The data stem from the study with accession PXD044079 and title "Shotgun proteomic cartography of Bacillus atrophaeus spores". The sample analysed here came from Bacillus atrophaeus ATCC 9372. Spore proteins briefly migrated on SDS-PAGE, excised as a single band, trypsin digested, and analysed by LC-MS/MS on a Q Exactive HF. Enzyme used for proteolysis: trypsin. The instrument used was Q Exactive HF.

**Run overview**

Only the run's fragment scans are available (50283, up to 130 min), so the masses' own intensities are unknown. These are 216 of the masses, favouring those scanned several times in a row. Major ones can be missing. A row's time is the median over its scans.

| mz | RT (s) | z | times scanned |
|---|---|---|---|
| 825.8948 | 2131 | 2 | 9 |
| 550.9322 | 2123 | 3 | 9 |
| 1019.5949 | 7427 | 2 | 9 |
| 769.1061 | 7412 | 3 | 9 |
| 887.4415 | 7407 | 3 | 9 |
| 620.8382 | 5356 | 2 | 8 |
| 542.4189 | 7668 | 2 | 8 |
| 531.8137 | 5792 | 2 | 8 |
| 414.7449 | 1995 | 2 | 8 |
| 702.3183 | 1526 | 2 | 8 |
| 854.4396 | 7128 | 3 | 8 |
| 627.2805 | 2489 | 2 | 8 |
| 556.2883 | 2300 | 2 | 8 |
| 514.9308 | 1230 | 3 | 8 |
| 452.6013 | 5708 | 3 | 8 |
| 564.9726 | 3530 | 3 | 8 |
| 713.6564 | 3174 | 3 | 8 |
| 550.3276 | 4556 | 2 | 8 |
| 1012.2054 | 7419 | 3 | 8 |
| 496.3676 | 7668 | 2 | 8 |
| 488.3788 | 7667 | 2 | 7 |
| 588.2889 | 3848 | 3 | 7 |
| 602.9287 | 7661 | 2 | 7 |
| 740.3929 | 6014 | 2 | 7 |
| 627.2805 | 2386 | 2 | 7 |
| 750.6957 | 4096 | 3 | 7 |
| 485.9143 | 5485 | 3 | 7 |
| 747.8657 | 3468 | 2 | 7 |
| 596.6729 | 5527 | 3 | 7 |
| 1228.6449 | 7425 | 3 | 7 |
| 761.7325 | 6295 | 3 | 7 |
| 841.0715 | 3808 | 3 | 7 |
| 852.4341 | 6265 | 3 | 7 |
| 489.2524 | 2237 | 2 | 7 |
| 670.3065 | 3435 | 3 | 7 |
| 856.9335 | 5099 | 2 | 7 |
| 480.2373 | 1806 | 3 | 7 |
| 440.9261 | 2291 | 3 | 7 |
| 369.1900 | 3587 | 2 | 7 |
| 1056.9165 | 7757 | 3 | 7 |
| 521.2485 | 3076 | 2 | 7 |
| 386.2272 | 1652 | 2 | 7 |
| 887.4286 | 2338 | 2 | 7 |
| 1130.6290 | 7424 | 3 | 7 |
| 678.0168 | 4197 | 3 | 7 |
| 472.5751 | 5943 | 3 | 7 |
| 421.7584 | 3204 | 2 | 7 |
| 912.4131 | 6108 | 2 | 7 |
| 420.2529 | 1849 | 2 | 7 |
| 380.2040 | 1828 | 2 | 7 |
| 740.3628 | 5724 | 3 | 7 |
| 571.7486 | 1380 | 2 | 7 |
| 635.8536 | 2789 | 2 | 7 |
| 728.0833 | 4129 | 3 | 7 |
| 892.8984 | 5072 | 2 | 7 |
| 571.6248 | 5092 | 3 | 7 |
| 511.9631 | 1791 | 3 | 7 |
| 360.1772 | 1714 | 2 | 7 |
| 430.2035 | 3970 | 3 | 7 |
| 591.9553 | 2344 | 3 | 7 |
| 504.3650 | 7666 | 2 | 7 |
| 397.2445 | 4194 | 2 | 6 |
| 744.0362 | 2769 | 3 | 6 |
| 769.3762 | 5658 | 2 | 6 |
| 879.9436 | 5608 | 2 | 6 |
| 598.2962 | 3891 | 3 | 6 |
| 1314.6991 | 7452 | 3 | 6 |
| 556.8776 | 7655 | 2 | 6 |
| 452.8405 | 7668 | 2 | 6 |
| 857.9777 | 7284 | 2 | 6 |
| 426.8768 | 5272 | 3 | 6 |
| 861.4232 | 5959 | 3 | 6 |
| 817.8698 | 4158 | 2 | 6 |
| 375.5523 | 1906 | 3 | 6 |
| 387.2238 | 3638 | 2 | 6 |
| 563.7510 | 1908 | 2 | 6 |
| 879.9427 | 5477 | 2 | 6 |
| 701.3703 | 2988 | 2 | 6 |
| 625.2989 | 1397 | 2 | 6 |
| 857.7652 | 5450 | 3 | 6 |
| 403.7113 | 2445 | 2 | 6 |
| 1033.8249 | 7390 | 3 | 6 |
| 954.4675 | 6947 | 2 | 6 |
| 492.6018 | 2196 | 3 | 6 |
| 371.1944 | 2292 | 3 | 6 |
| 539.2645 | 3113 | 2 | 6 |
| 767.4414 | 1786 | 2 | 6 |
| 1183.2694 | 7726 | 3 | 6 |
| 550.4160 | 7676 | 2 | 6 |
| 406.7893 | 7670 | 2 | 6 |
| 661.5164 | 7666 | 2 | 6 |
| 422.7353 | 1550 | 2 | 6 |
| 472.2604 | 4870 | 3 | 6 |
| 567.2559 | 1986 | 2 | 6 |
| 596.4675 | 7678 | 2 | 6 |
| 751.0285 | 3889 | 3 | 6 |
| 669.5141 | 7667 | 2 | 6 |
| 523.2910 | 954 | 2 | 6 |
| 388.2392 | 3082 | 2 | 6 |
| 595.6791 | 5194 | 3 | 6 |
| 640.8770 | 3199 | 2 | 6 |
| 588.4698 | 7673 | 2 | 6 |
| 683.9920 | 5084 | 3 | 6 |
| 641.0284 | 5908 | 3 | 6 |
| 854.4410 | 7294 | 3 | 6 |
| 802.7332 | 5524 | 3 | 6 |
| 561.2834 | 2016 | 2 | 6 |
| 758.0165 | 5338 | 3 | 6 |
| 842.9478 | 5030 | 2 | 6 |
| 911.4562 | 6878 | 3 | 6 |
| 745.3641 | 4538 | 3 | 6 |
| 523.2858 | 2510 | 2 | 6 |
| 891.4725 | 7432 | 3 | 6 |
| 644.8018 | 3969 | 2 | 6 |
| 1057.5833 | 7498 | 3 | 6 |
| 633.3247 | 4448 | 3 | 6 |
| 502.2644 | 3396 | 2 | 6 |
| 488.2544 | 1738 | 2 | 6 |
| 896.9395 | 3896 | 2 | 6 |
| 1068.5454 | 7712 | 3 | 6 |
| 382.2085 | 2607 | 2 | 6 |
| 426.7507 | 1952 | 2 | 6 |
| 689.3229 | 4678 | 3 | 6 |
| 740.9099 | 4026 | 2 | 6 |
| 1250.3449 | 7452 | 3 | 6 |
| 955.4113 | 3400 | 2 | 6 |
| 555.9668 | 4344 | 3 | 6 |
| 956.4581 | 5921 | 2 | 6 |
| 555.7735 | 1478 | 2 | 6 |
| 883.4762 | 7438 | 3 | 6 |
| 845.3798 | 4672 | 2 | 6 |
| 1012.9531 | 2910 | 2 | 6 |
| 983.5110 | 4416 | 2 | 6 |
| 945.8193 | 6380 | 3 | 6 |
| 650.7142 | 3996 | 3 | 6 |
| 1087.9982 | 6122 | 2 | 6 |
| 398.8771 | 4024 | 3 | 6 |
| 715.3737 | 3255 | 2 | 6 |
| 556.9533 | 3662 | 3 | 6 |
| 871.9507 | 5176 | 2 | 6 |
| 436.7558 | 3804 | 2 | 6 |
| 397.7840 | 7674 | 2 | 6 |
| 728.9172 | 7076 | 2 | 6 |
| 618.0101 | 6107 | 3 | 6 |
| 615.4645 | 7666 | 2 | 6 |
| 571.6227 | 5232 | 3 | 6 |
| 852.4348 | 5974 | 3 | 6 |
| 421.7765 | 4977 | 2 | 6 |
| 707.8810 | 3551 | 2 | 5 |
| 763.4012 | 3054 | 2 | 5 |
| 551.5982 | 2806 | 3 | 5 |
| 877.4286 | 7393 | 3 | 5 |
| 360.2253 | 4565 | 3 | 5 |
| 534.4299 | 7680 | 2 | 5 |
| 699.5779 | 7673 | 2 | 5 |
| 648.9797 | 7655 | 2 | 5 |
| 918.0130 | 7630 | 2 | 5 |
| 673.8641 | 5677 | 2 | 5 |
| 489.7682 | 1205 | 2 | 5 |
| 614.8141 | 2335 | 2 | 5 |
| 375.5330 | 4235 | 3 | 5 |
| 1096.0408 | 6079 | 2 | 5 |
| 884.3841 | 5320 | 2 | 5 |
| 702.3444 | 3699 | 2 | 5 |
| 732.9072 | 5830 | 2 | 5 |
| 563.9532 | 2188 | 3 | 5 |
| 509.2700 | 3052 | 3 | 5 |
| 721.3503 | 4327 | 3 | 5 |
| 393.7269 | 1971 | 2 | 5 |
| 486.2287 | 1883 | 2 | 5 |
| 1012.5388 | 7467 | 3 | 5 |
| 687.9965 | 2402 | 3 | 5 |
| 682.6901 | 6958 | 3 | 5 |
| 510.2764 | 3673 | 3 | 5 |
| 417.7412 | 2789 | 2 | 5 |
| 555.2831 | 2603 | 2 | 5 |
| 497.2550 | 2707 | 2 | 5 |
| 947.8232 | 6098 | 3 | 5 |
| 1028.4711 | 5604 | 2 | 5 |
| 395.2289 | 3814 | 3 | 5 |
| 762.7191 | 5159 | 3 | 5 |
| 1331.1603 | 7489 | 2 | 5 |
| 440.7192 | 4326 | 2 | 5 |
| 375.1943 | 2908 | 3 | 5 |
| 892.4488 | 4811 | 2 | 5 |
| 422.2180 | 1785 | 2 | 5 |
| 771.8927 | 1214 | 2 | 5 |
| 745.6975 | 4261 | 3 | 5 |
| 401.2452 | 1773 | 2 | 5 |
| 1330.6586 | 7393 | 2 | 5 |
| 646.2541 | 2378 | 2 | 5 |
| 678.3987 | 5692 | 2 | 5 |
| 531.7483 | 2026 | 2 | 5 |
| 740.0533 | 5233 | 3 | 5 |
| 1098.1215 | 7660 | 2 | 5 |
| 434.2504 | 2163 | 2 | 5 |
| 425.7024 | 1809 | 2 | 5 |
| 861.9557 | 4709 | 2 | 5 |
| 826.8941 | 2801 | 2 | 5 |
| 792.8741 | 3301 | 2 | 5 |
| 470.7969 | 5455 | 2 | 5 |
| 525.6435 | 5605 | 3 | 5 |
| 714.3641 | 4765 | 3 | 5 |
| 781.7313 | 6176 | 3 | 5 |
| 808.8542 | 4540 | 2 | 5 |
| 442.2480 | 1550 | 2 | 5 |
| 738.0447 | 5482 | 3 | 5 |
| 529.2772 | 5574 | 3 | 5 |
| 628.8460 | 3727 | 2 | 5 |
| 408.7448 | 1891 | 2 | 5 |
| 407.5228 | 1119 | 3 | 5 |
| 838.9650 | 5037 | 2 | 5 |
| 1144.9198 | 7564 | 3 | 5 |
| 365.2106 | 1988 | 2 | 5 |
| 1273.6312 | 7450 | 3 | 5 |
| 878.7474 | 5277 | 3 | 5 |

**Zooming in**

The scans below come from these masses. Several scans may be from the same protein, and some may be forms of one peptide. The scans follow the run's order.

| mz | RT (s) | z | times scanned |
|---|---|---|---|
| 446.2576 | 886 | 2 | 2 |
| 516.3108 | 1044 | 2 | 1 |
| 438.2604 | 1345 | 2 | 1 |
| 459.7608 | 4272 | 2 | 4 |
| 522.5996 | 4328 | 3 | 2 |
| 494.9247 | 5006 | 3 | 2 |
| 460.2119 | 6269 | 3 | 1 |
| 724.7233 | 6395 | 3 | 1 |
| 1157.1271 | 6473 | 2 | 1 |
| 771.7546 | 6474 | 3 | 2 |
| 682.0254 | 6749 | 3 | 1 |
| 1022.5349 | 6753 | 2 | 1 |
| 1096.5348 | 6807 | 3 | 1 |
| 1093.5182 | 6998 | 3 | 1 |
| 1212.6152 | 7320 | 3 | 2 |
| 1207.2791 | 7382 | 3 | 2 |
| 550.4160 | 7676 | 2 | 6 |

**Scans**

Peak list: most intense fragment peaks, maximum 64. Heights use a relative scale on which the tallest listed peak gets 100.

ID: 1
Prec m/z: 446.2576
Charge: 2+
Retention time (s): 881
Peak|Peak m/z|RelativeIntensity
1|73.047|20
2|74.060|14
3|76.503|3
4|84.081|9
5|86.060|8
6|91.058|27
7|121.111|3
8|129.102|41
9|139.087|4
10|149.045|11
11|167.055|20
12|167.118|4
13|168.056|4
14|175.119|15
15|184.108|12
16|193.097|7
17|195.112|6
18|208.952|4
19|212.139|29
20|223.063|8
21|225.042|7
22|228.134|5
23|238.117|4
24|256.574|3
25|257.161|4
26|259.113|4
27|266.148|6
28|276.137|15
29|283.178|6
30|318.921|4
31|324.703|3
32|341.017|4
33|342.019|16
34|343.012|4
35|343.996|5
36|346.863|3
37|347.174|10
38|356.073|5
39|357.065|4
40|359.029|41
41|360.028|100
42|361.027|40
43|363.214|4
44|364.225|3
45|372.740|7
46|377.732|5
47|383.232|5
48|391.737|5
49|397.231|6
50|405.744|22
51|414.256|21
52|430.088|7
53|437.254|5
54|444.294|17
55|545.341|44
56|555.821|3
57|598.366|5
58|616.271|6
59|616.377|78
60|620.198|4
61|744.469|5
Peaks accounted for:
m/z 175.12: y1 +R
m/z 444.29: y4 +GIV
m/z 545.34: y5 +T
m/z 616.38: y6 +A
m/z 744.47: y7 +K
m/z 372.74: y7^2
m/z 276.14: b2 +M[+15.9949]K
m/z 347.17: b3 +A
m/z 257.16: y2-17
m/z 598.37: y6-18
m/z 364.23: y7-17^2
m/z 212.14: b2-64
m/z 259.11: b2-17
m/z 283.18: b3-64
m/z 414.26: parent-64^2
m/z 437.25: parent-18^2
m/z 74.06: imm T
m/z 84.08: imm K-17
Best hit: M[+15.9949]KATGIVR
Posterior probability: 99%
From: Transcriptional regulator for sigma-G-dependent genes (BATR1942_18890, A0ABM5M3G8)

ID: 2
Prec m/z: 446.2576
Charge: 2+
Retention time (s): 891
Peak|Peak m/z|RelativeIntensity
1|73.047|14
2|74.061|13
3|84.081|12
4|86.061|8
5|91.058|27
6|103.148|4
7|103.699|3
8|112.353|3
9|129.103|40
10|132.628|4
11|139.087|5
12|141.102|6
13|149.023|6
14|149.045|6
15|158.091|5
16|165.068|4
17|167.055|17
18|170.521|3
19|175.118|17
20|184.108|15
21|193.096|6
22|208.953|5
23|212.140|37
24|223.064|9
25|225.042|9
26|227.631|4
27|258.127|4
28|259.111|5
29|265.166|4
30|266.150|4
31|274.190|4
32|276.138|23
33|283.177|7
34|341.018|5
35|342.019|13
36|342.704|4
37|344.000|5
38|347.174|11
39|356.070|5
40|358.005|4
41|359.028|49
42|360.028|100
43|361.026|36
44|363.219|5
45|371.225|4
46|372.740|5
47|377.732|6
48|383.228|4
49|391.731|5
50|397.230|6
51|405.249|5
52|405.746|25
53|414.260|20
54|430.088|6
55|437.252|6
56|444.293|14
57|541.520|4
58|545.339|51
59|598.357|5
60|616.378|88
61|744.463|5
The same precursor as scan 1 and at about the same time. Recurring here: that scan's b2, b3, y1, y4, y5, y6, y7 and y7^2.
Peaks accounted for:
m/z 175.12: y1 +R
m/z 274.19: y2 +V
m/z 444.29: y4 +GI
m/z 545.34: y5 +T
m/z 616.38: y6 +A
m/z 744.46: y7 +K
m/z 372.74: y7^2
m/z 276.14: b2 +M[+15.9949]K
m/z 347.17: b3 +A
m/z 158.09: y1-17
m/z 212.14: b2-64
m/z 258.13: b2-18
m/z 259.11: b2-17
m/z 283.18: b3-64
m/z 414.26: parent-64^2
m/z 437.25: parent-18^2
m/z 74.06: imm T
m/z 84.08: imm K-17
Best hit: M[+15.9949]KATGIVR
Posterior probability: 99%
From: Transcriptional regulator for sigma-G-dependent genes (BATR1942_18890, A0ABM5M3G8)

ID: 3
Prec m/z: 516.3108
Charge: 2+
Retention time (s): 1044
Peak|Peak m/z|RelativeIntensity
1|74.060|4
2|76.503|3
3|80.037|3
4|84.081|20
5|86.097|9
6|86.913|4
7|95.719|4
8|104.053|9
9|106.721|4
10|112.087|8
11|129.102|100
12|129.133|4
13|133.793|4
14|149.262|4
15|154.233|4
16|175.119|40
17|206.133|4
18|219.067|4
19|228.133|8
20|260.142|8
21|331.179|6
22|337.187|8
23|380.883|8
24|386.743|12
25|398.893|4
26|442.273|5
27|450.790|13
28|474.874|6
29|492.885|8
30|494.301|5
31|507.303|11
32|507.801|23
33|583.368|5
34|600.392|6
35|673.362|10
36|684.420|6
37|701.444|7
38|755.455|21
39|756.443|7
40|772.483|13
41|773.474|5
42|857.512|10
Peaks accounted for:
m/z 175.12: y1 +R
m/z 600.39: y5
m/z 701.44: y6 +T
m/z 772.48: y7 +A
m/z 386.74: y7^2
m/z 450.79: y8^2 +K
m/z 260.14: b2 +MK
m/z 331.18: b3 +A
m/z 857.51: b8
m/z 583.37: y5-17
m/z 684.42: y6-17
m/z 755.46: y7-17
m/z 442.27: y8-17^2
m/z 507.30: parent-18^2
m/z 507.80: parent-17^2
m/z 74.06: imm T
m/z 84.08: imm K-17
m/z 86.10: imm L/I
m/z 104.05: imm M
m/z 112.09: imm R-17
Best hit: MKATGIVRR
Posterior probability: 99%
From: Transcriptional regulator for sigma-G-dependent genes (BATR1942_18890, A0ABM5M3G8)

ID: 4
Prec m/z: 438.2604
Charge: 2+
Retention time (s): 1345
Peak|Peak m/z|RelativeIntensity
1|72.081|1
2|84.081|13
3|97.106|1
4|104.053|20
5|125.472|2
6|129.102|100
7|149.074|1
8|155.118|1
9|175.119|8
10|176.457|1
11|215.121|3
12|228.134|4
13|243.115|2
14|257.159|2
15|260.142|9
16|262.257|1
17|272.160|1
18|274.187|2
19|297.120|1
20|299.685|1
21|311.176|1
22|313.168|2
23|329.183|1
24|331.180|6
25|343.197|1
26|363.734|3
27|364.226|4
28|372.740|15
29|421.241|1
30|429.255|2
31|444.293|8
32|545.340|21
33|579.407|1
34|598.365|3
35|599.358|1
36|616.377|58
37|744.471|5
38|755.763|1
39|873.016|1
Against scan 1, the neutral mass is about 15.99 Da lighter. The peaks in common include that scan's y1, y4, y5, y6, y7 and y7^2. Shifted by that mass: scan 1's b2 to 260.14, b3 to 331.18.
Peaks accounted for:
m/z 175.12: y1 +R
m/z 274.19: y2 +V
m/z 444.29: y4 +GI
m/z 545.34: y5 +T
m/z 616.38: y6 +A
m/z 744.47: y7 +K
m/z 372.74: y7^2
m/z 260.14: b2 +MK
m/z 331.18: b3 +A
m/z 257.16: y2-17
m/z 598.37: y6-18
m/z 299.69: y6-18^2
m/z 363.73: y7-18^2
m/z 364.23: y7-17^2
m/z 243.12: b2-17
m/z 313.17: b3-18
m/z 429.26: parent-18^2
m/z 272.16: TGI internal
m/z 343.20: ATGI internal
m/z 72.08: imm V
m/z 84.08: imm K-17
m/z 104.05: imm M
Best hit: MKATGIVR
Posterior probability: 99%
From: Transcriptional regulator for sigma-G-dependent genes (BATR1942_18890, A0ABM5M3G8)

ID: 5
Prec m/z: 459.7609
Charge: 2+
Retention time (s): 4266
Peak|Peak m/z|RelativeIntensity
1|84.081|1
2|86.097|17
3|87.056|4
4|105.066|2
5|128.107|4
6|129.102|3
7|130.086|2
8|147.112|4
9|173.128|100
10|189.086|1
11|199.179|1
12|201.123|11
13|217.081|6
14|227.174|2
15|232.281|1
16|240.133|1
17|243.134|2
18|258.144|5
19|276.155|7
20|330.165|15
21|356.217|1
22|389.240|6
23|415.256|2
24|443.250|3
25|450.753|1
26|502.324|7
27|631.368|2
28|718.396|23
Peaks accounted for:
m/z 147.11: y1 +K
m/z 276.16: y2 +E
m/z 389.24: y3 +L
m/z 502.32: y4 +L
m/z 631.37: y5 +E
m/z 718.40: y6 +S
m/z 201.12: b2 +SI
m/z 129.10: y1-18
m/z 130.09: y1-17
m/z 258.14: y2-18
m/z 173.13: a2
m/z 450.75: parent-18^2
m/z 189.09: SE-28 internal
m/z 199.18: LL-28 internal
m/z 217.08: SE internal
m/z 227.17: LL internal
m/z 243.13: EL internal
m/z 330.17: ISE internal
m/z 356.22: ELL internal
m/z 443.25: ISEL internal
m/z 84.08: imm K-17
m/z 86.10: imm L/I
Best hit: SISELLEK
Posterior probability: 99%
From: Transcriptional regulator for sigma-G-dependent genes (BATR1942_18890, A0ABM5M3G8)

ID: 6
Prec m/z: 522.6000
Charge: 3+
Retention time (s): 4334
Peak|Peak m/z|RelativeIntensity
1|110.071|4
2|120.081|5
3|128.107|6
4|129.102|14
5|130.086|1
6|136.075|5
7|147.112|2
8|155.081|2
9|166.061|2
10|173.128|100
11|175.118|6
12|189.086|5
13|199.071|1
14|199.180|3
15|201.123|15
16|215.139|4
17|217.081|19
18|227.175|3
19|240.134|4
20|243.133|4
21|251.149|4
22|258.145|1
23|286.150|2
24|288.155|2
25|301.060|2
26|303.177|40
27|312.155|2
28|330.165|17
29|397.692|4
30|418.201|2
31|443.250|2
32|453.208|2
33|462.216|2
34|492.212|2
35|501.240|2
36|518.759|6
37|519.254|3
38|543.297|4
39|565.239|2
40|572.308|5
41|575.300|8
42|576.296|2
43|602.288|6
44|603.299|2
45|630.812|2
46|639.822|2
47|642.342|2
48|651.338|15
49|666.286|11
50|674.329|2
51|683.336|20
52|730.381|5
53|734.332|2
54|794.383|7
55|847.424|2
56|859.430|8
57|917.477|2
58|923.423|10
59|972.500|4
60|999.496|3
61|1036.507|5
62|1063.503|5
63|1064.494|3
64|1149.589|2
Against scan 5, the neutral mass is about 647.27 Da heavier. The peaks in common include that scan's b2. Shifted by that mass: that scan's y1 to 794.38 (y6 here), y2 to 923.42 (y7 here), y3 to 1036.51 (y8 here), y4 to 1149.59 (y9 here).
Peaks accounted for:
m/z 175.12: y1 +R
m/z 303.18: y2 +Q
m/z 418.20: y3 +D
m/z 565.24: y4 +M[+15.9949]
m/z 666.29: y5 +T
m/z 794.38: y6 +K
m/z 397.69: y6^2
m/z 923.42: y7 +E
m/z 462.22: y7^2
m/z 1036.51: y8 +L
m/z 518.76: y8^2
m/z 1149.59: y9 +L
m/z 575.30: y9^2
m/z 639.82: y10^2 +E
m/z 683.34: y11^2 +S
m/z 201.12: b2 +SI
m/z 288.16: b3 +S
m/z 286.15: y2-17
m/z 501.24: y4-64
m/z 602.29: y5-64
m/z 730.38: y6-64
m/z 859.43: y7-64
m/z 453.21: y7-18^2
m/z 543.30: y9-64^2
m/z 630.81: y10-18^2
m/z 651.34: y11-64^2
m/z 674.33: y11-18^2
m/z 173.13: a2
m/z 189.09: SE-28 internal
m/z 199.07: SE-18 internal
m/z 199.18: LL-28 internal
m/z 215.14: EL-28 internal
m/z 217.08: SE internal
m/z 227.18: LL internal
m/z 240.13: EK-18 internal
m/z 243.13: EL internal
m/z 258.15: EK internal
m/z 312.16: ISE-18 internal
m/z 330.17: ISE internal
m/z 443.25: ISEL internal
m/z 492.21: KTM[+15.9949]D internal
Best hit: SISELLEKTM[+15.9949]DQR
Posterior probability: 99%
From: Transcriptional regulator for sigma-G-dependent genes (BATR1942_18890, A0ABM5M3G8)

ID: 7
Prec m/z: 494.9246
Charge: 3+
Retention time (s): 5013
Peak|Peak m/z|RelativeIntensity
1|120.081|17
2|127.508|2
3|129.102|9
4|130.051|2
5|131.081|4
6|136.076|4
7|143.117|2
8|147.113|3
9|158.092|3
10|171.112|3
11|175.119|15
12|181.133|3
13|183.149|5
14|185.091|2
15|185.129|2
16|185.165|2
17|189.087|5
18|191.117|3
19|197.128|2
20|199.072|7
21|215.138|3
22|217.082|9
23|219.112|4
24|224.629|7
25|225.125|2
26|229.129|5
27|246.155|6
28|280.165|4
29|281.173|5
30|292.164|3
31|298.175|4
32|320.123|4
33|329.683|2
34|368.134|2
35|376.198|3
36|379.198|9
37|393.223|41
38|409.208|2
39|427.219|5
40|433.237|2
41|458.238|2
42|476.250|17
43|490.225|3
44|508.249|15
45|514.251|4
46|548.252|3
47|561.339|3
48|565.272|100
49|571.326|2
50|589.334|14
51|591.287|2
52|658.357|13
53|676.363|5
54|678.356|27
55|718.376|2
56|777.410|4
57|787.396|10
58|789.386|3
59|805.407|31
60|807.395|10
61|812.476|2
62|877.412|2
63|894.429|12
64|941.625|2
Peaks accounted for:
m/z 175.12: y1 +R
m/z 246.16: y2 +A
m/z 393.22: y3 +F
m/z 508.25: y4 +D
m/z 565.27: y5 +G
m/z 678.36: y6 +L
m/z 807.40: y7 +E
m/z 894.43: y8 +S
m/z 292.16: b2 +KY
m/z 379.20: b3 +S
m/z 476.25: b4 +P
m/z 589.33: b5 +I
m/z 676.36: b6 +S
m/z 805.41: b7 +E
m/z 158.09: y1-17
m/z 229.13: y2-17
m/z 376.20: y3-17
m/z 789.39: y7-18
m/z 458.24: b4-18
m/z 571.33: b5-18
m/z 658.36: b6-18
m/z 329.68: b6-18^2
m/z 787.40: b7-18
m/z 561.34: a5
m/z 777.41: a7
m/z 143.12: LG-28 internal
m/z 171.11: LG internal
m/z 185.09: SP internal
m/z 189.09: SE-28 internal
m/z 191.12: FA-28 internal
m/z 199.07: SE-18 internal
m/z 217.08: SE internal
m/z 219.11: FA internal
m/z 280.17: SPI-18 internal
m/z 298.18: SPI internal
m/z 320.12: GDF internal
m/z 427.22: PISE internal
m/z 120.08: imm F
m/z 136.08: imm Y
Best hit: KYSPISELGDFAR
Posterior probability: 99%
From: Transcriptional regulator for sigma-G-dependent genes (BATR1942_18890, A0ABM5M3G8)

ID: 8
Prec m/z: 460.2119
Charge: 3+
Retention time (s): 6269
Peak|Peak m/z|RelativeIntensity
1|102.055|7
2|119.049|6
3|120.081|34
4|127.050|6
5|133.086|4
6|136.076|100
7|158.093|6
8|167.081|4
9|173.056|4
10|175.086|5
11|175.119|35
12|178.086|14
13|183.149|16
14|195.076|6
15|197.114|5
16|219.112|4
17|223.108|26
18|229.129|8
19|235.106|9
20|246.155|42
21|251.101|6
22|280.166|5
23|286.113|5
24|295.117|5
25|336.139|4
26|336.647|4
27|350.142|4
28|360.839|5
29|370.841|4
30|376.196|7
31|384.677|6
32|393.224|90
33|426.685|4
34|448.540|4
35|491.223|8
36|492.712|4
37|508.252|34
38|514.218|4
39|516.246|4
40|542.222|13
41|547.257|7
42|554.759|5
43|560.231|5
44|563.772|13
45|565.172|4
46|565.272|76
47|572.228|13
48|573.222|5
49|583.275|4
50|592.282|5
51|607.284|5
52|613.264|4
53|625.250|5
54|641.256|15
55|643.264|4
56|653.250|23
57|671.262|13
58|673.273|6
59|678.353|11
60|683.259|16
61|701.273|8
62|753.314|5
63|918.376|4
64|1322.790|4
Relative to scan 7, this peptide measures about 104.14 Da lighter. Shared peaks include that scan's y1, y2, y3, y4, y5 and y6. Moved by the same mass: scan 7's b7 to 701.27 (b6 here).
Peaks accounted for:
m/z 175.12: y1 +R
m/z 246.16: y2 +A
m/z 393.22: y3 +F
m/z 197.11: y3^2
m/z 508.25: y4 +D
m/z 565.27: y5 +G
m/z 678.35: y6 +L
m/z 918.38: y8 +SE[+23.9581]
m/z 516.25: y9^2 +I
m/z 251.10: b2 +YS
m/z 701.27: b6
m/z 158.09: y1-17
m/z 229.13: y2-17
m/z 376.20: y3-17
m/z 491.22: y4-17
m/z 547.26: y5-18
m/z 683.26: b6-18
m/z 223.11: a2
m/z 673.27: a6
m/z 173.06: GD internal
m/z 219.11: FA internal
m/z 120.08: imm F
m/z 136.08: imm Y
Best hit: YSPISELGDFAR with an aluminium ion in place of three protons (+23.958 Da); the site is not settled
Posterior probability: 90%
From: Transcriptional regulator for sigma-G-dependent genes (BATR1942_18890, A0ABM5M3G8)

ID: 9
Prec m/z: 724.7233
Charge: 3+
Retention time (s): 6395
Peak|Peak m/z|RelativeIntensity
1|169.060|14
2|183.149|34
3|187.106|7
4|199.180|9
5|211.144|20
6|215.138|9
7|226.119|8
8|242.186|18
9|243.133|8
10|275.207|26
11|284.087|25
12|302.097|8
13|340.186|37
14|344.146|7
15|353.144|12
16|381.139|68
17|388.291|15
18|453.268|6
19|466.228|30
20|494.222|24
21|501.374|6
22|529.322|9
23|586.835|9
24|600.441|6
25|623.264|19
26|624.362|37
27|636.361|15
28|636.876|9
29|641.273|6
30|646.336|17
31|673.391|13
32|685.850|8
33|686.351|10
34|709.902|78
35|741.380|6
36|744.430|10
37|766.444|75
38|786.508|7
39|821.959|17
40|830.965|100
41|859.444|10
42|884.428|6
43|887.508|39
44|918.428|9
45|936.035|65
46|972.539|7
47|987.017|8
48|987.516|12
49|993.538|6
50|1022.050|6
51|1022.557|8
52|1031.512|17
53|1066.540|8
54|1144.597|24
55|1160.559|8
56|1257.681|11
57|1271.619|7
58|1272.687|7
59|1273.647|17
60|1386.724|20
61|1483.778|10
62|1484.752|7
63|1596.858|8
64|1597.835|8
Peaks accounted for:
m/z 275.21: y2 +KK
m/z 388.29: y3 +L
m/z 501.37: y4 +I
m/z 600.44: y5 +V
m/z 786.51: y7 +GE
m/z 529.32: y9^2 +RD
m/z 586.84: y10^2 +D
m/z 636.36: y11^2 +V
m/z 709.90: y12^2 +F
m/z 766.44: y13^2 +I
m/z 830.97: y14^2 +E
m/z 887.51: y15^2 +L
m/z 936.04: y16^2 +P
m/z 624.36: y16^3
m/z 993.54: y17^2 +D
m/z 1022.05: y18^2 +G
m/z 302.10: b3 +EGD
m/z 641.27: b6 +PLE
m/z 1271.62: b11
m/z 821.96: y14-18^2
m/z 169.06: b2-18
m/z 284.09: b3-18
m/z 381.14: b4-18
m/z 494.22: b5-18
m/z 623.26: b6-18
m/z 884.43: b16-17^2
m/z 183.15: PL-28 internal
m/z 211.14: PL internal
m/z 215.14: LE-28 internal
m/z 242.19: LK internal
m/z 243.13: LE internal
m/z 340.19: PLE internal
m/z 453.27: PLEI internal
m/z 1022.56: y18^2+i
Best hit: EGDPLEIFVDRDGEVILKK
Posterior probability: 99%
From: Transcriptional regulator for sigma-G-dependent genes (BATR1942_18890, A0ABM5M3G8)

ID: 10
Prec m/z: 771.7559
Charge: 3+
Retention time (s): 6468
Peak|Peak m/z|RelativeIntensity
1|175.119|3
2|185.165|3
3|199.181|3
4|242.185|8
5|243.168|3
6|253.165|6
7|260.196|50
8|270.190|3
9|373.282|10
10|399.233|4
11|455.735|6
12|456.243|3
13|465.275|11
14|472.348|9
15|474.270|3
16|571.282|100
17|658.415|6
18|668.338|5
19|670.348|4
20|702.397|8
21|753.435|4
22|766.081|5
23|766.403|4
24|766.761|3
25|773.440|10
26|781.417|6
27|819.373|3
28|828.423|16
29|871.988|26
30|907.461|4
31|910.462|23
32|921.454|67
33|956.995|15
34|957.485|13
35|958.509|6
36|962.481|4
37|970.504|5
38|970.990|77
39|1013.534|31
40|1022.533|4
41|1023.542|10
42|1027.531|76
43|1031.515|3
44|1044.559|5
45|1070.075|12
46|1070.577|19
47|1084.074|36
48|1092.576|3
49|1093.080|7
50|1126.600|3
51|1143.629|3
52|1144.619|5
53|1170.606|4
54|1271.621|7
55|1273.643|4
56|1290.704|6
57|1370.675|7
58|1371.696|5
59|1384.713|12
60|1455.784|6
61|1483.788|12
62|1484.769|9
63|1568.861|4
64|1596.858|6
Peaks accounted for:
m/z 260.20: y2 +LK
m/z 373.28: y3 +I
m/z 472.35: y4 +V
m/z 658.42: y6 +GE
m/z 773.44: y7 +D
m/z 465.28: y8^2 +R
m/z 1044.56: y9 +D
m/z 1143.63: y10 +V
m/z 1290.70: y11 +F
m/z 702.40: y12^2 +I
m/z 871.99: y15^2 +PLE
m/z 1022.53: y18^2 +EGD
m/z 270.19: b2 +IR
m/z 399.23: b3 +E
m/z 571.28: b5 +GD
m/z 668.34: b6 +P
m/z 781.42: b7 +L
m/z 910.46: b8 +E
m/z 455.74: b8^2
m/z 1023.54: b9 +I
m/z 1170.61: b10 +F
m/z 1384.71: b12 +VD
m/z 828.42: b14^2 +RD
m/z 921.45: b16^2 +GE
m/z 970.99: b17^2 +V
m/z 1027.53: b18^2 +I
m/z 1084.07: b19^2 +L
m/z 242.19: y2-18
m/z 243.17: y2-17
m/z 1126.60: y10-17
m/z 1013.53: y18-18^2
m/z 253.17: b2-17
m/z 962.48: b17-17^2
m/z 766.08: parent-17^3
Best hit: IREGDPLEIFVDRDGEVILK
Posterior probability: 99%
From: Transcriptional regulator for sigma-G-dependent genes (BATR1942_18890, A0ABM5M3G8)

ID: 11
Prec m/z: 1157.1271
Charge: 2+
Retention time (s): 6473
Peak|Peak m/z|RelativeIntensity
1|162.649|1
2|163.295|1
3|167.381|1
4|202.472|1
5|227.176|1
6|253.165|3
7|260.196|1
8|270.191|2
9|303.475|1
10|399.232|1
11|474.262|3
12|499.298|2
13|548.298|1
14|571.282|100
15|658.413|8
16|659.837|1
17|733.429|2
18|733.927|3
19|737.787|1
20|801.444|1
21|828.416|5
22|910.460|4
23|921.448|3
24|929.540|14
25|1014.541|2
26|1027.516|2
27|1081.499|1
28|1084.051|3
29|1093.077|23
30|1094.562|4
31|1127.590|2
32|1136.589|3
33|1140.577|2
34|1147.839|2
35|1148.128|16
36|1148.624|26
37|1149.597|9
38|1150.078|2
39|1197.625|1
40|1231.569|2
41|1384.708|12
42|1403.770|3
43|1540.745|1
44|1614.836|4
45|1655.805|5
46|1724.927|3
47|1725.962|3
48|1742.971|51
Same neutral mass as scan 10, in a different charge state and at about the same time. The peaks in common include scan 10's b5, b8, b12, b14^2, b16^2, b18^2, y2 and y6.
Peaks accounted for:
m/z 260.20: y2 +LK
m/z 658.41: y6
m/z 929.54: y8 +RD
m/z 1403.77: y12
m/z 1742.97: y15 +PLE
m/z 270.19: b2 +IR
m/z 399.23: b3 +E
m/z 571.28: b5 +GD
m/z 910.46: b8 +PLE
m/z 1384.71: b12
m/z 828.42: b14^2 +RD
m/z 921.45: b16^2 +GE
m/z 1027.52: b18^2 +VI
m/z 1724.93: y15-18
m/z 1725.96: y15-17
m/z 253.17: b2-17
m/z 1148.13: parent-18^2
m/z 1148.62: parent-17^2
m/z 227.18: IL internal
Best hit: IREGDPLEIFVDRDGEVILK
Posterior probability: 90%
From: Transcriptional regulator for sigma-G-dependent genes (BATR1942_18890, A0ABM5M3G8)

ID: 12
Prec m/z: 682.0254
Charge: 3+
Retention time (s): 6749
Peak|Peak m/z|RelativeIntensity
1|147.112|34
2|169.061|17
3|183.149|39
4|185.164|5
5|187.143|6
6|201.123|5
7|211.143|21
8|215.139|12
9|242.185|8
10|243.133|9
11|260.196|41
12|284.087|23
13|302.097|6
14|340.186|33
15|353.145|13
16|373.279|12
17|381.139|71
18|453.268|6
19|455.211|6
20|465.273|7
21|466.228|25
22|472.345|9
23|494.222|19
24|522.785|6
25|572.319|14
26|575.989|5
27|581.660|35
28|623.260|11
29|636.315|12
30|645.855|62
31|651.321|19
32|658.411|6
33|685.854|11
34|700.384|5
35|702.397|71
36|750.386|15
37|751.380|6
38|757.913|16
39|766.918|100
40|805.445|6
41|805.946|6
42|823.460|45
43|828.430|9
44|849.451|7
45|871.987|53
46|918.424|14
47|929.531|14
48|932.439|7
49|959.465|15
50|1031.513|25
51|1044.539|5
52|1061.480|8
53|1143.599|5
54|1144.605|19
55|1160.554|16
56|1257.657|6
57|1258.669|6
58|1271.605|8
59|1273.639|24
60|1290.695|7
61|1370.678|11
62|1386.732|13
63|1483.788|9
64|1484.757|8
Compared with scan 9, the neutral mass is about 128.09 Da lighter. The peaks in common include scan 9's b3 and b11. Shifted by that mass: scan 9's y2 to 147.11 (y1 here), y3 to 260.20 (y2 here), y4 to 373.28 (y3 here), y5 to 472.35 (y4 here), y7 to 658.41 (y6 here).
Peaks accounted for:
m/z 147.11: y1 +K
m/z 260.20: y2 +L
m/z 373.28: y3 +I
m/z 187.14: y3^2
m/z 472.35: y4 +V
m/z 658.41: y6 +GE
m/z 929.53: y8 +RD
m/z 465.27: y8^2
m/z 522.79: y9^2 +D
m/z 572.32: y10^2 +V
m/z 1290.70: y11 +F
m/z 645.86: y11^2
m/z 702.40: y12^2 +I
m/z 766.92: y13^2 +E
m/z 823.46: y14^2 +L
m/z 871.99: y15^2 +P
m/z 581.66: y15^3
m/z 302.10: b3 +EGD
m/z 1271.61: b11
m/z 636.32: b11^2
m/z 242.19: y2-18
m/z 757.91: y13-18^2
m/z 169.06: b2-18
m/z 284.09: b3-18
m/z 381.14: b4-18
m/z 494.22: b5-18
m/z 623.26: b6-18
m/z 183.15: PL-28 internal
m/z 211.14: PL internal
m/z 215.14: LE-28 internal
m/z 243.13: LE internal
m/z 340.19: PLE internal
m/z 453.27: PLEI internal
m/z 455.21: DPLE internal
Best hit: EGDPLEIFVDRDGEVILK
Posterior probability: 99%
From: Transcriptional regulator for sigma-G-dependent genes (BATR1942_18890, A0ABM5M3G8)

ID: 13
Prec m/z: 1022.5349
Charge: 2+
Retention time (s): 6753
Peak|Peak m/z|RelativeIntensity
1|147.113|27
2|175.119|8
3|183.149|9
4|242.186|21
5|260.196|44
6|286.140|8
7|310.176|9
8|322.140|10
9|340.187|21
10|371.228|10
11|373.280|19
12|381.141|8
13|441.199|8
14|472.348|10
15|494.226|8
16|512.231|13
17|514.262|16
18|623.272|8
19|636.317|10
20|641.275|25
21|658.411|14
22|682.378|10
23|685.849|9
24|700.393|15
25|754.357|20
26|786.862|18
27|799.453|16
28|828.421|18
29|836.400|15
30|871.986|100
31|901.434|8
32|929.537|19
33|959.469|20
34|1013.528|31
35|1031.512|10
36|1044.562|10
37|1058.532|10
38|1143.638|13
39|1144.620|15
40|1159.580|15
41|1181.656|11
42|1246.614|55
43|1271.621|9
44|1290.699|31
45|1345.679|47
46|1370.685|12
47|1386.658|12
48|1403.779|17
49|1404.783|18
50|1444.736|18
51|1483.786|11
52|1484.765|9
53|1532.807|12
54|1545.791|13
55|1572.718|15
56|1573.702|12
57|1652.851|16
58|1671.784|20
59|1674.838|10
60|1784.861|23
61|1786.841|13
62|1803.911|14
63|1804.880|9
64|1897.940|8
The same neutral mass as scan 12, at another charge and at about the same time. Shared peaks include that scan's y1, y2, y3, y4, y6, y8, y11 and y15^2.
Peaks accounted for:
m/z 147.11: y1 +K
m/z 260.20: y2 +L
m/z 373.28: y3 +I
m/z 472.35: y4 +V
m/z 658.41: y6 +GE
m/z 929.54: y8 +RD
m/z 1044.56: y9 +D
m/z 1143.64: y10 +V
m/z 1290.70: y11 +F
m/z 1403.78: y12 +I
m/z 1532.81: y13 +E
m/z 871.99: y15^2 +PL
m/z 512.23: b5
m/z 641.28: b6 +E
m/z 754.36: b7 +I
m/z 901.43: b8 +F
m/z 1271.62: b11 +VDR
m/z 636.32: b11^2
m/z 1386.66: b12 +D
m/z 1572.72: b14 +GE
m/z 786.86: b14^2
m/z 1671.78: b15 +V
m/z 836.40: b15^2
m/z 1784.86: b16 +I
m/z 1897.94: b17 +L
m/z 242.19: y2-18
m/z 381.14: b4-18
m/z 494.23: b5-18
m/z 623.27: b6-18
m/z 1013.53: parent-18^2
m/z 286.14: GEV internal
m/z 340.19: PLE internal
m/z 1404.78: y12+i
Best hit: EGDPLEIFVDRDGEVILK
Posterior probability: 99%
From: Transcriptional regulator for sigma-G-dependent genes (BATR1942_18890, A0ABM5M3G8)

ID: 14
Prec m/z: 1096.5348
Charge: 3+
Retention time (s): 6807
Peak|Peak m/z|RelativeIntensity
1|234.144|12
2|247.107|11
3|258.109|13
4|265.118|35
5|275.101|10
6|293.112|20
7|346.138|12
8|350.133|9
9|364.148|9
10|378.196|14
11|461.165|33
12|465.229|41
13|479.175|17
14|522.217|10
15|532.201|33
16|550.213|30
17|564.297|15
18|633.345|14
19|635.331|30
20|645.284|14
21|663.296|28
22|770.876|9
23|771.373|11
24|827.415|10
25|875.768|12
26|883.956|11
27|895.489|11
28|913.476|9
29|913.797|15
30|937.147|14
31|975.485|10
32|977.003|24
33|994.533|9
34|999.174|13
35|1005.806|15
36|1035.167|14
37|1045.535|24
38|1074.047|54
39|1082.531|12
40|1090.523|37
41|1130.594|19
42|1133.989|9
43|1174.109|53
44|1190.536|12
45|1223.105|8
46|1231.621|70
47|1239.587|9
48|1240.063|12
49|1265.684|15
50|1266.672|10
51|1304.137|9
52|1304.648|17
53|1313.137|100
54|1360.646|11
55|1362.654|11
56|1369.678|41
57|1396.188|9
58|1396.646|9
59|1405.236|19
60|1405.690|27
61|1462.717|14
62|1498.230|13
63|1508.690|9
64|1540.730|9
Peaks accounted for:
m/z 234.14: y2 +SK
m/z 378.20: y4 +GS
m/z 465.23: y5 +S
m/z 564.30: y6 +V
m/z 635.33: y7 +A
m/z 895.49: y9 +FI
m/z 1265.68: y12 +RDV
m/z 633.35: y12^2
m/z 1540.73: y14 +C[+57.0215]D
m/z 770.88: y14^2
m/z 827.42: y15^2 +I
m/z 883.96: y16^2 +L
m/z 977.00: y18^2 +SV
m/z 1045.54: y19^2 +H
m/z 1074.05: y20^2 +G
m/z 1130.59: y21^2 +L
m/z 1174.11: y22^2 +S
m/z 1231.62: y23^2 +D
m/z 1313.14: y24^2 +Y
m/z 1369.68: y25^2 +L
m/z 1405.24: y26^2 +A
m/z 1462.72: y27^2 +D
m/z 975.49: y27^3
m/z 1498.23: y28^2 +A
m/z 293.11: b2 +EY
m/z 364.15: b3 +A
m/z 479.18: b4 +D
m/z 550.21: b5 +A
m/z 663.30: b6 +L
m/z 1362.65: b24^2
m/z 1223.11: y23-17^2
m/z 1304.14: y24-18^2
m/z 1304.65: y24-17^2
m/z 1396.19: y26-18^2
m/z 275.10: b2-18
m/z 346.14: b3-18
m/z 461.17: b4-18
m/z 532.20: b5-18
m/z 645.28: b6-18
m/z 265.12: a2
m/z 522.22: a5
m/z 1090.52: parent-18^3
m/z 258.11: ADA internal
m/z 350.13: YAD internal
m/z 771.37: y14^2+i
Best hit: EYADALYDSLGHSVLIC[+57.0215]DRDVFIAVSGSSK
Posterior probability: 99%
From: Transcriptional regulator for sigma-G-dependent genes (BATR1942_18890, A0ABM5M3G8)

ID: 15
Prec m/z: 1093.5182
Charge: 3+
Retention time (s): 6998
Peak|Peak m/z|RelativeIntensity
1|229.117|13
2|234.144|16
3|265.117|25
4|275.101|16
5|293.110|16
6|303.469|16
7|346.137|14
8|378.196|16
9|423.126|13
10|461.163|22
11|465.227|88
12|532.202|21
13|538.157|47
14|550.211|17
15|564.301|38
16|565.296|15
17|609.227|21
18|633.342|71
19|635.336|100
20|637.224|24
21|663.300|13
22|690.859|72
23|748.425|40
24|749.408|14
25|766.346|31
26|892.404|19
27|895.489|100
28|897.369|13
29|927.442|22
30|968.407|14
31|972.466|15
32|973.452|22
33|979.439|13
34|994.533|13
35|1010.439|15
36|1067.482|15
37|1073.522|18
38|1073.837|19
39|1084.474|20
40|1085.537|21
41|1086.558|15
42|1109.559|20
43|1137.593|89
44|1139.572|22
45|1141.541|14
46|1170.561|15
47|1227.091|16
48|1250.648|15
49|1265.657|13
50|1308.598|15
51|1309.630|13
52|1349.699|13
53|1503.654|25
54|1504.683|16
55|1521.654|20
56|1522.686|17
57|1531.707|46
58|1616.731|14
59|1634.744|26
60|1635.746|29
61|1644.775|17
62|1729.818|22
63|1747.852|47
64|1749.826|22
Relative to scan 14, this peptide measures about 9.05 Da lighter. The peaks in common include that scan's b6, y2, y4, y5, y6, y7, y9 and y12^2. Shifted by that mass, divided by the ion's charge: scan 14's y14 to 1531.71, y14^2 to 766.35, y23^2 to 1227.09, y27^3 to 972.47.
Peaks accounted for:
m/z 234.14: y2 +SK
m/z 378.20: y4 +GS
m/z 465.23: y5 +S
m/z 564.30: y6 +V
m/z 635.34: y7 +A
m/z 748.43: y8 +I
m/z 895.49: y9 +F
m/z 633.34: y12^2 +RDV
m/z 690.86: y13^2 +D
m/z 1531.71: y14 +C[+47.9847]
m/z 766.35: y14^2
m/z 1644.78: y15 +I
m/z 1227.09: y23^2
m/z 972.47: y27^3
m/z 293.11: b2 +EY
m/z 550.21: b5 +ADA
m/z 663.30: b6 +L
m/z 1634.74: b15
m/z 1747.85: b16 +I
m/z 275.10: b2-18
m/z 346.14: b3-18
m/z 461.16: b4-18
m/z 532.20: b5-18
m/z 1503.65: b14-18
m/z 1616.73: b15-18
m/z 1729.82: b16-18
m/z 265.12: a2
m/z 423.13: C[+47.9847]DR internal
m/z 538.16: C[+47.9847]DRD internal
m/z 1635.75: b15+i
Best hit: EYADALYDSLGHSVLIC[+47.9847]DRDVFIAVSGSSK
Posterior probability: 85%
From: Transcriptional regulator for sigma-G-dependent genes (BATR1942_18890, A0ABM5M3G8)

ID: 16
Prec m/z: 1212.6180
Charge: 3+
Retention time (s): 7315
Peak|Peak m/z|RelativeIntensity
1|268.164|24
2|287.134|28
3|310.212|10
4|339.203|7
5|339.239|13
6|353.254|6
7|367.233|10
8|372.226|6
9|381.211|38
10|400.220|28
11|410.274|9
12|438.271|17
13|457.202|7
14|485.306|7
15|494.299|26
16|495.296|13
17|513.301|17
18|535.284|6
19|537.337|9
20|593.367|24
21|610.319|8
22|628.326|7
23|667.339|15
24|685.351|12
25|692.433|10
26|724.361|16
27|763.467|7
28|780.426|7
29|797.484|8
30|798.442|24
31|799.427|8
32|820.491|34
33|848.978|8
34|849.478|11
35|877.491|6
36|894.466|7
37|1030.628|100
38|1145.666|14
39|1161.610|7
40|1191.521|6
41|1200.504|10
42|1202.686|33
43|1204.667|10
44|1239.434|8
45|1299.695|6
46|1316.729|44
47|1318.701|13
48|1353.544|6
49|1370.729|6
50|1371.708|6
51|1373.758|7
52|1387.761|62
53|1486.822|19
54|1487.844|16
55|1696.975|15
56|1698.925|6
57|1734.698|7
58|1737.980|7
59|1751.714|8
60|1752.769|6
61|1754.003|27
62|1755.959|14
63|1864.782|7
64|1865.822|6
Peaks accounted for:
m/z 381.21: y3 +FSK
m/z 494.30: y4 +I
m/z 593.37: y5 +V
m/z 692.43: y6 +V
m/z 763.47: y7 +A
m/z 820.49: y8 +G
m/z 1030.63: y10 +PI
m/z 1145.67: y11 +D
m/z 1202.69: y12 +G
m/z 1316.73: y13 +N
m/z 1387.76: y14 +A
m/z 1486.82: y15 +V
m/z 1696.98: y17 +PI
m/z 848.98: y17^2
m/z 1754.00: y18 +G
m/z 877.49: y18^2
m/z 287.13: b3 +SAQ
m/z 400.22: b4 +L
m/z 513.30: b5 +L
m/z 628.33: b6 +D
m/z 685.35: b7 +G
m/z 798.44: b8 +I
m/z 1299.70: y13-17
m/z 1370.73: y14-17
m/z 495.30: b5-18
m/z 610.32: b6-18
m/z 667.34: b7-18
m/z 780.43: b8-18
m/z 1751.71: b16-18
m/z 1865.82: b17-17
m/z 372.23: a4
m/z 485.31: a5
m/z 268.16: IGP internal
m/z 310.21: PIV internal
m/z 339.20: PIGA internal
m/z 367.23: GPIV internal
m/z 438.27: PIGAV internal
m/z 537.34: PIGAVV internal
m/z 849.48: y17^2+i
Best hit: SAQLLDGIDEDM[+15.9949]NSYTIGPIVANGDPIGAVVIFSK
Posterior probability: 90%
From: Transcriptional regulator for sigma-G-dependent genes (BATR1942_18890, A0ABM5M3G8)

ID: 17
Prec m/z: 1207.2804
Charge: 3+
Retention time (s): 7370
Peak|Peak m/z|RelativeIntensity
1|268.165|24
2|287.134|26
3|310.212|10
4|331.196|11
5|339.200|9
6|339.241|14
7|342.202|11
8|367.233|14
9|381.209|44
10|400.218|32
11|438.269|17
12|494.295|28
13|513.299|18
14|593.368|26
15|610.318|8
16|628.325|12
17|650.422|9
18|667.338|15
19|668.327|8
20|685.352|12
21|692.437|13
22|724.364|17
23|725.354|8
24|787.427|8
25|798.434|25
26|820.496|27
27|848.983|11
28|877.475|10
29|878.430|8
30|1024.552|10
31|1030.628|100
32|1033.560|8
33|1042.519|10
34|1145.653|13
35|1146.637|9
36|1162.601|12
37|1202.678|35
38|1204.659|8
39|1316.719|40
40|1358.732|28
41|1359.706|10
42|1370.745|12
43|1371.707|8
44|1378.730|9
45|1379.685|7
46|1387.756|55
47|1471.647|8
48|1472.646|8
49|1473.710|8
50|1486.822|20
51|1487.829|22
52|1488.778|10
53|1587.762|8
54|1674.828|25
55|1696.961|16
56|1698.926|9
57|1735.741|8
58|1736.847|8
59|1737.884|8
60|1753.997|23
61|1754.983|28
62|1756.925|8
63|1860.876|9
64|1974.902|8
Relative to scan 16, this peptide measures about 16.01 Da lighter. Shared peaks include that scan's y11, y12, y13, y14, y15, y17, y17^2 and y18.
Peaks accounted for:
m/z 381.21: y3 +FSK
m/z 494.30: y4 +I
m/z 593.37: y5 +V
m/z 692.44: y6 +V
m/z 820.50: y8 +GA
m/z 1030.63: y10 +PI
m/z 1145.65: y11 +D
m/z 1202.68: y12 +G
m/z 1316.72: y13 +N
m/z 1387.76: y14 +A
m/z 1486.82: y15 +V
m/z 1696.96: y17 +PI
m/z 848.98: y17^2
m/z 1754.00: y18 +G
m/z 287.13: b3 +SAQ
m/z 400.22: b4 +L
m/z 513.30: b5 +L
m/z 628.33: b6 +D
m/z 685.35: b7 +G
m/z 798.43: b8 +I
m/z 1370.75: y14-17
m/z 610.32: b6-18
m/z 667.34: b7-18
m/z 668.33: b7-17
m/z 1471.65: b14-18
m/z 1735.74: b16-18
m/z 268.17: IGP internal
m/z 310.21: PIV internal
m/z 339.20: PIGA internal
m/z 342.20: LLD internal
m/z 367.23: GPIV internal
m/z 438.27: PIGAV internal
m/z 1472.65: b14-18+i
m/z 1487.83: y15+i
Best hit: SAQLLDGIDEDMNSYTIGPIVANGDPIGAVVIFSK
Posterior probability: 99%
From: Transcriptional regulator for sigma-G-dependent genes (BATR1942_18890, A0ABM5M3G8)

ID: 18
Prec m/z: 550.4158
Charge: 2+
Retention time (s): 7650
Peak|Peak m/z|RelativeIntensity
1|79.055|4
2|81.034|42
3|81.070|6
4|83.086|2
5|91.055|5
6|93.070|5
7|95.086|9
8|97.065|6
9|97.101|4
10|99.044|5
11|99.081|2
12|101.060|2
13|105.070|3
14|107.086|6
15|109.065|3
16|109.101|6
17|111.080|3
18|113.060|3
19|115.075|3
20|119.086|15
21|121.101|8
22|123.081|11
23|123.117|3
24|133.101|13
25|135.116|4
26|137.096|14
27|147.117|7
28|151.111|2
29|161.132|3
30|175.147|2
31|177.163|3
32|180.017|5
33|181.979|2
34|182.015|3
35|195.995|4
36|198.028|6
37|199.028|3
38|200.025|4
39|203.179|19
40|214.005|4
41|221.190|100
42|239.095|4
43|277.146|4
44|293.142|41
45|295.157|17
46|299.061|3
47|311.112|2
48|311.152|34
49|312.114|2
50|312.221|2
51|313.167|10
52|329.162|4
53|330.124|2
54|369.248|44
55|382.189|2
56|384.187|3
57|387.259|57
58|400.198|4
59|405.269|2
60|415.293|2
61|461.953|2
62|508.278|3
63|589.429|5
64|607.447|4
Peaks accounted for: no assignments
Best hit: no confident match

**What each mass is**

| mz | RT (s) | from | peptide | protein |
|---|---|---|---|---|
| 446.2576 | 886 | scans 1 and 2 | M[+15.9949]KATGIVR | Transcriptional regulator for sigma-G-dependent genes (A0ABM5M3G8) |
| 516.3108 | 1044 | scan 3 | MKATGIVRR | Transcriptional regulator for sigma-G-dependent genes (A0ABM5M3G8) |
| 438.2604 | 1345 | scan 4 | MKATGIVR | Transcriptional regulator for sigma-G-dependent genes (A0ABM5M3G8) |
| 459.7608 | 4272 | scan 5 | SISELLEK | Transcriptional regulator for sigma-G-dependent genes (A0ABM5M3G8) |
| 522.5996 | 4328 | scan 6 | SISELLEKTM[+15.9949]DQR | Transcriptional regulator for sigma-G-dependent genes (A0ABM5M3G8) |
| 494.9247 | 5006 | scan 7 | KYSPISELGDFAR | Transcriptional regulator for sigma-G-dependent genes (A0ABM5M3G8) |
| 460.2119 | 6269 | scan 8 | YSPISELGDFAR with an aluminium ion in place of three protons (+23.958 Da) (unlocalised) | Transcriptional regulator for sigma-G-dependent genes (A0ABM5M3G8) |
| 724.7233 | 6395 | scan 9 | EGDPLEIFVDRDGEVILKK | Transcriptional regulator for sigma-G-dependent genes (A0ABM5M3G8) |
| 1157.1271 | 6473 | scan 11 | IREGDPLEIFVDRDGEVILK | Transcriptional regulator for sigma-G-dependent genes (A0ABM5M3G8) |
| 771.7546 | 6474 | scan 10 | IREGDPLEIFVDRDGEVILK | Transcriptional regulator for sigma-G-dependent genes (A0ABM5M3G8) |
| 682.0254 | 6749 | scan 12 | EGDPLEIFVDRDGEVILK | Transcriptional regulator for sigma-G-dependent genes (A0ABM5M3G8) |
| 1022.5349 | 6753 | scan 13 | EGDPLEIFVDRDGEVILK | Transcriptional regulator for sigma-G-dependent genes (A0ABM5M3G8) |
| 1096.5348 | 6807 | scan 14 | EYADALYDSLGHSVLIC[+57.0215]DRDVFIAVSGSSK | Transcriptional regulator for sigma-G-dependent genes (A0ABM5M3G8) |
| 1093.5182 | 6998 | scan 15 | EYADALYDSLGHSVLIC[+47.9847]DRDVFIAVSGSSK | Transcriptional regulator for sigma-G-dependent genes (A0ABM5M3G8) |
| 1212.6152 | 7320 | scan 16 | SAQLLDGIDEDM[+15.9949]NSYTIGPIVANGDPIGAVVIFSK | Transcriptional regulator for sigma-G-dependent genes (A0ABM5M3G8) |
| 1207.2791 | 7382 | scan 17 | SAQLLDGIDEDMNSYTIGPIVANGDPIGAVVIFSK | Transcriptional regulator for sigma-G-dependent genes (A0ABM5M3G8) |
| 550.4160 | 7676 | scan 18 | no label | - |

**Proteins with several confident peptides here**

- Scans 1, 2, 3, 4, 5, 6, 7, 8, 9, 10, 11, 12, 13, 14, 15, 16 and 17: 11 peptides of Transcriptional regulator for sigma-G-dependent genes (BATR1942_18890, A0ABM5M3G8). These scans cover residues 1-9, 28-90, 97-109 and 119-153 of its 178 residues.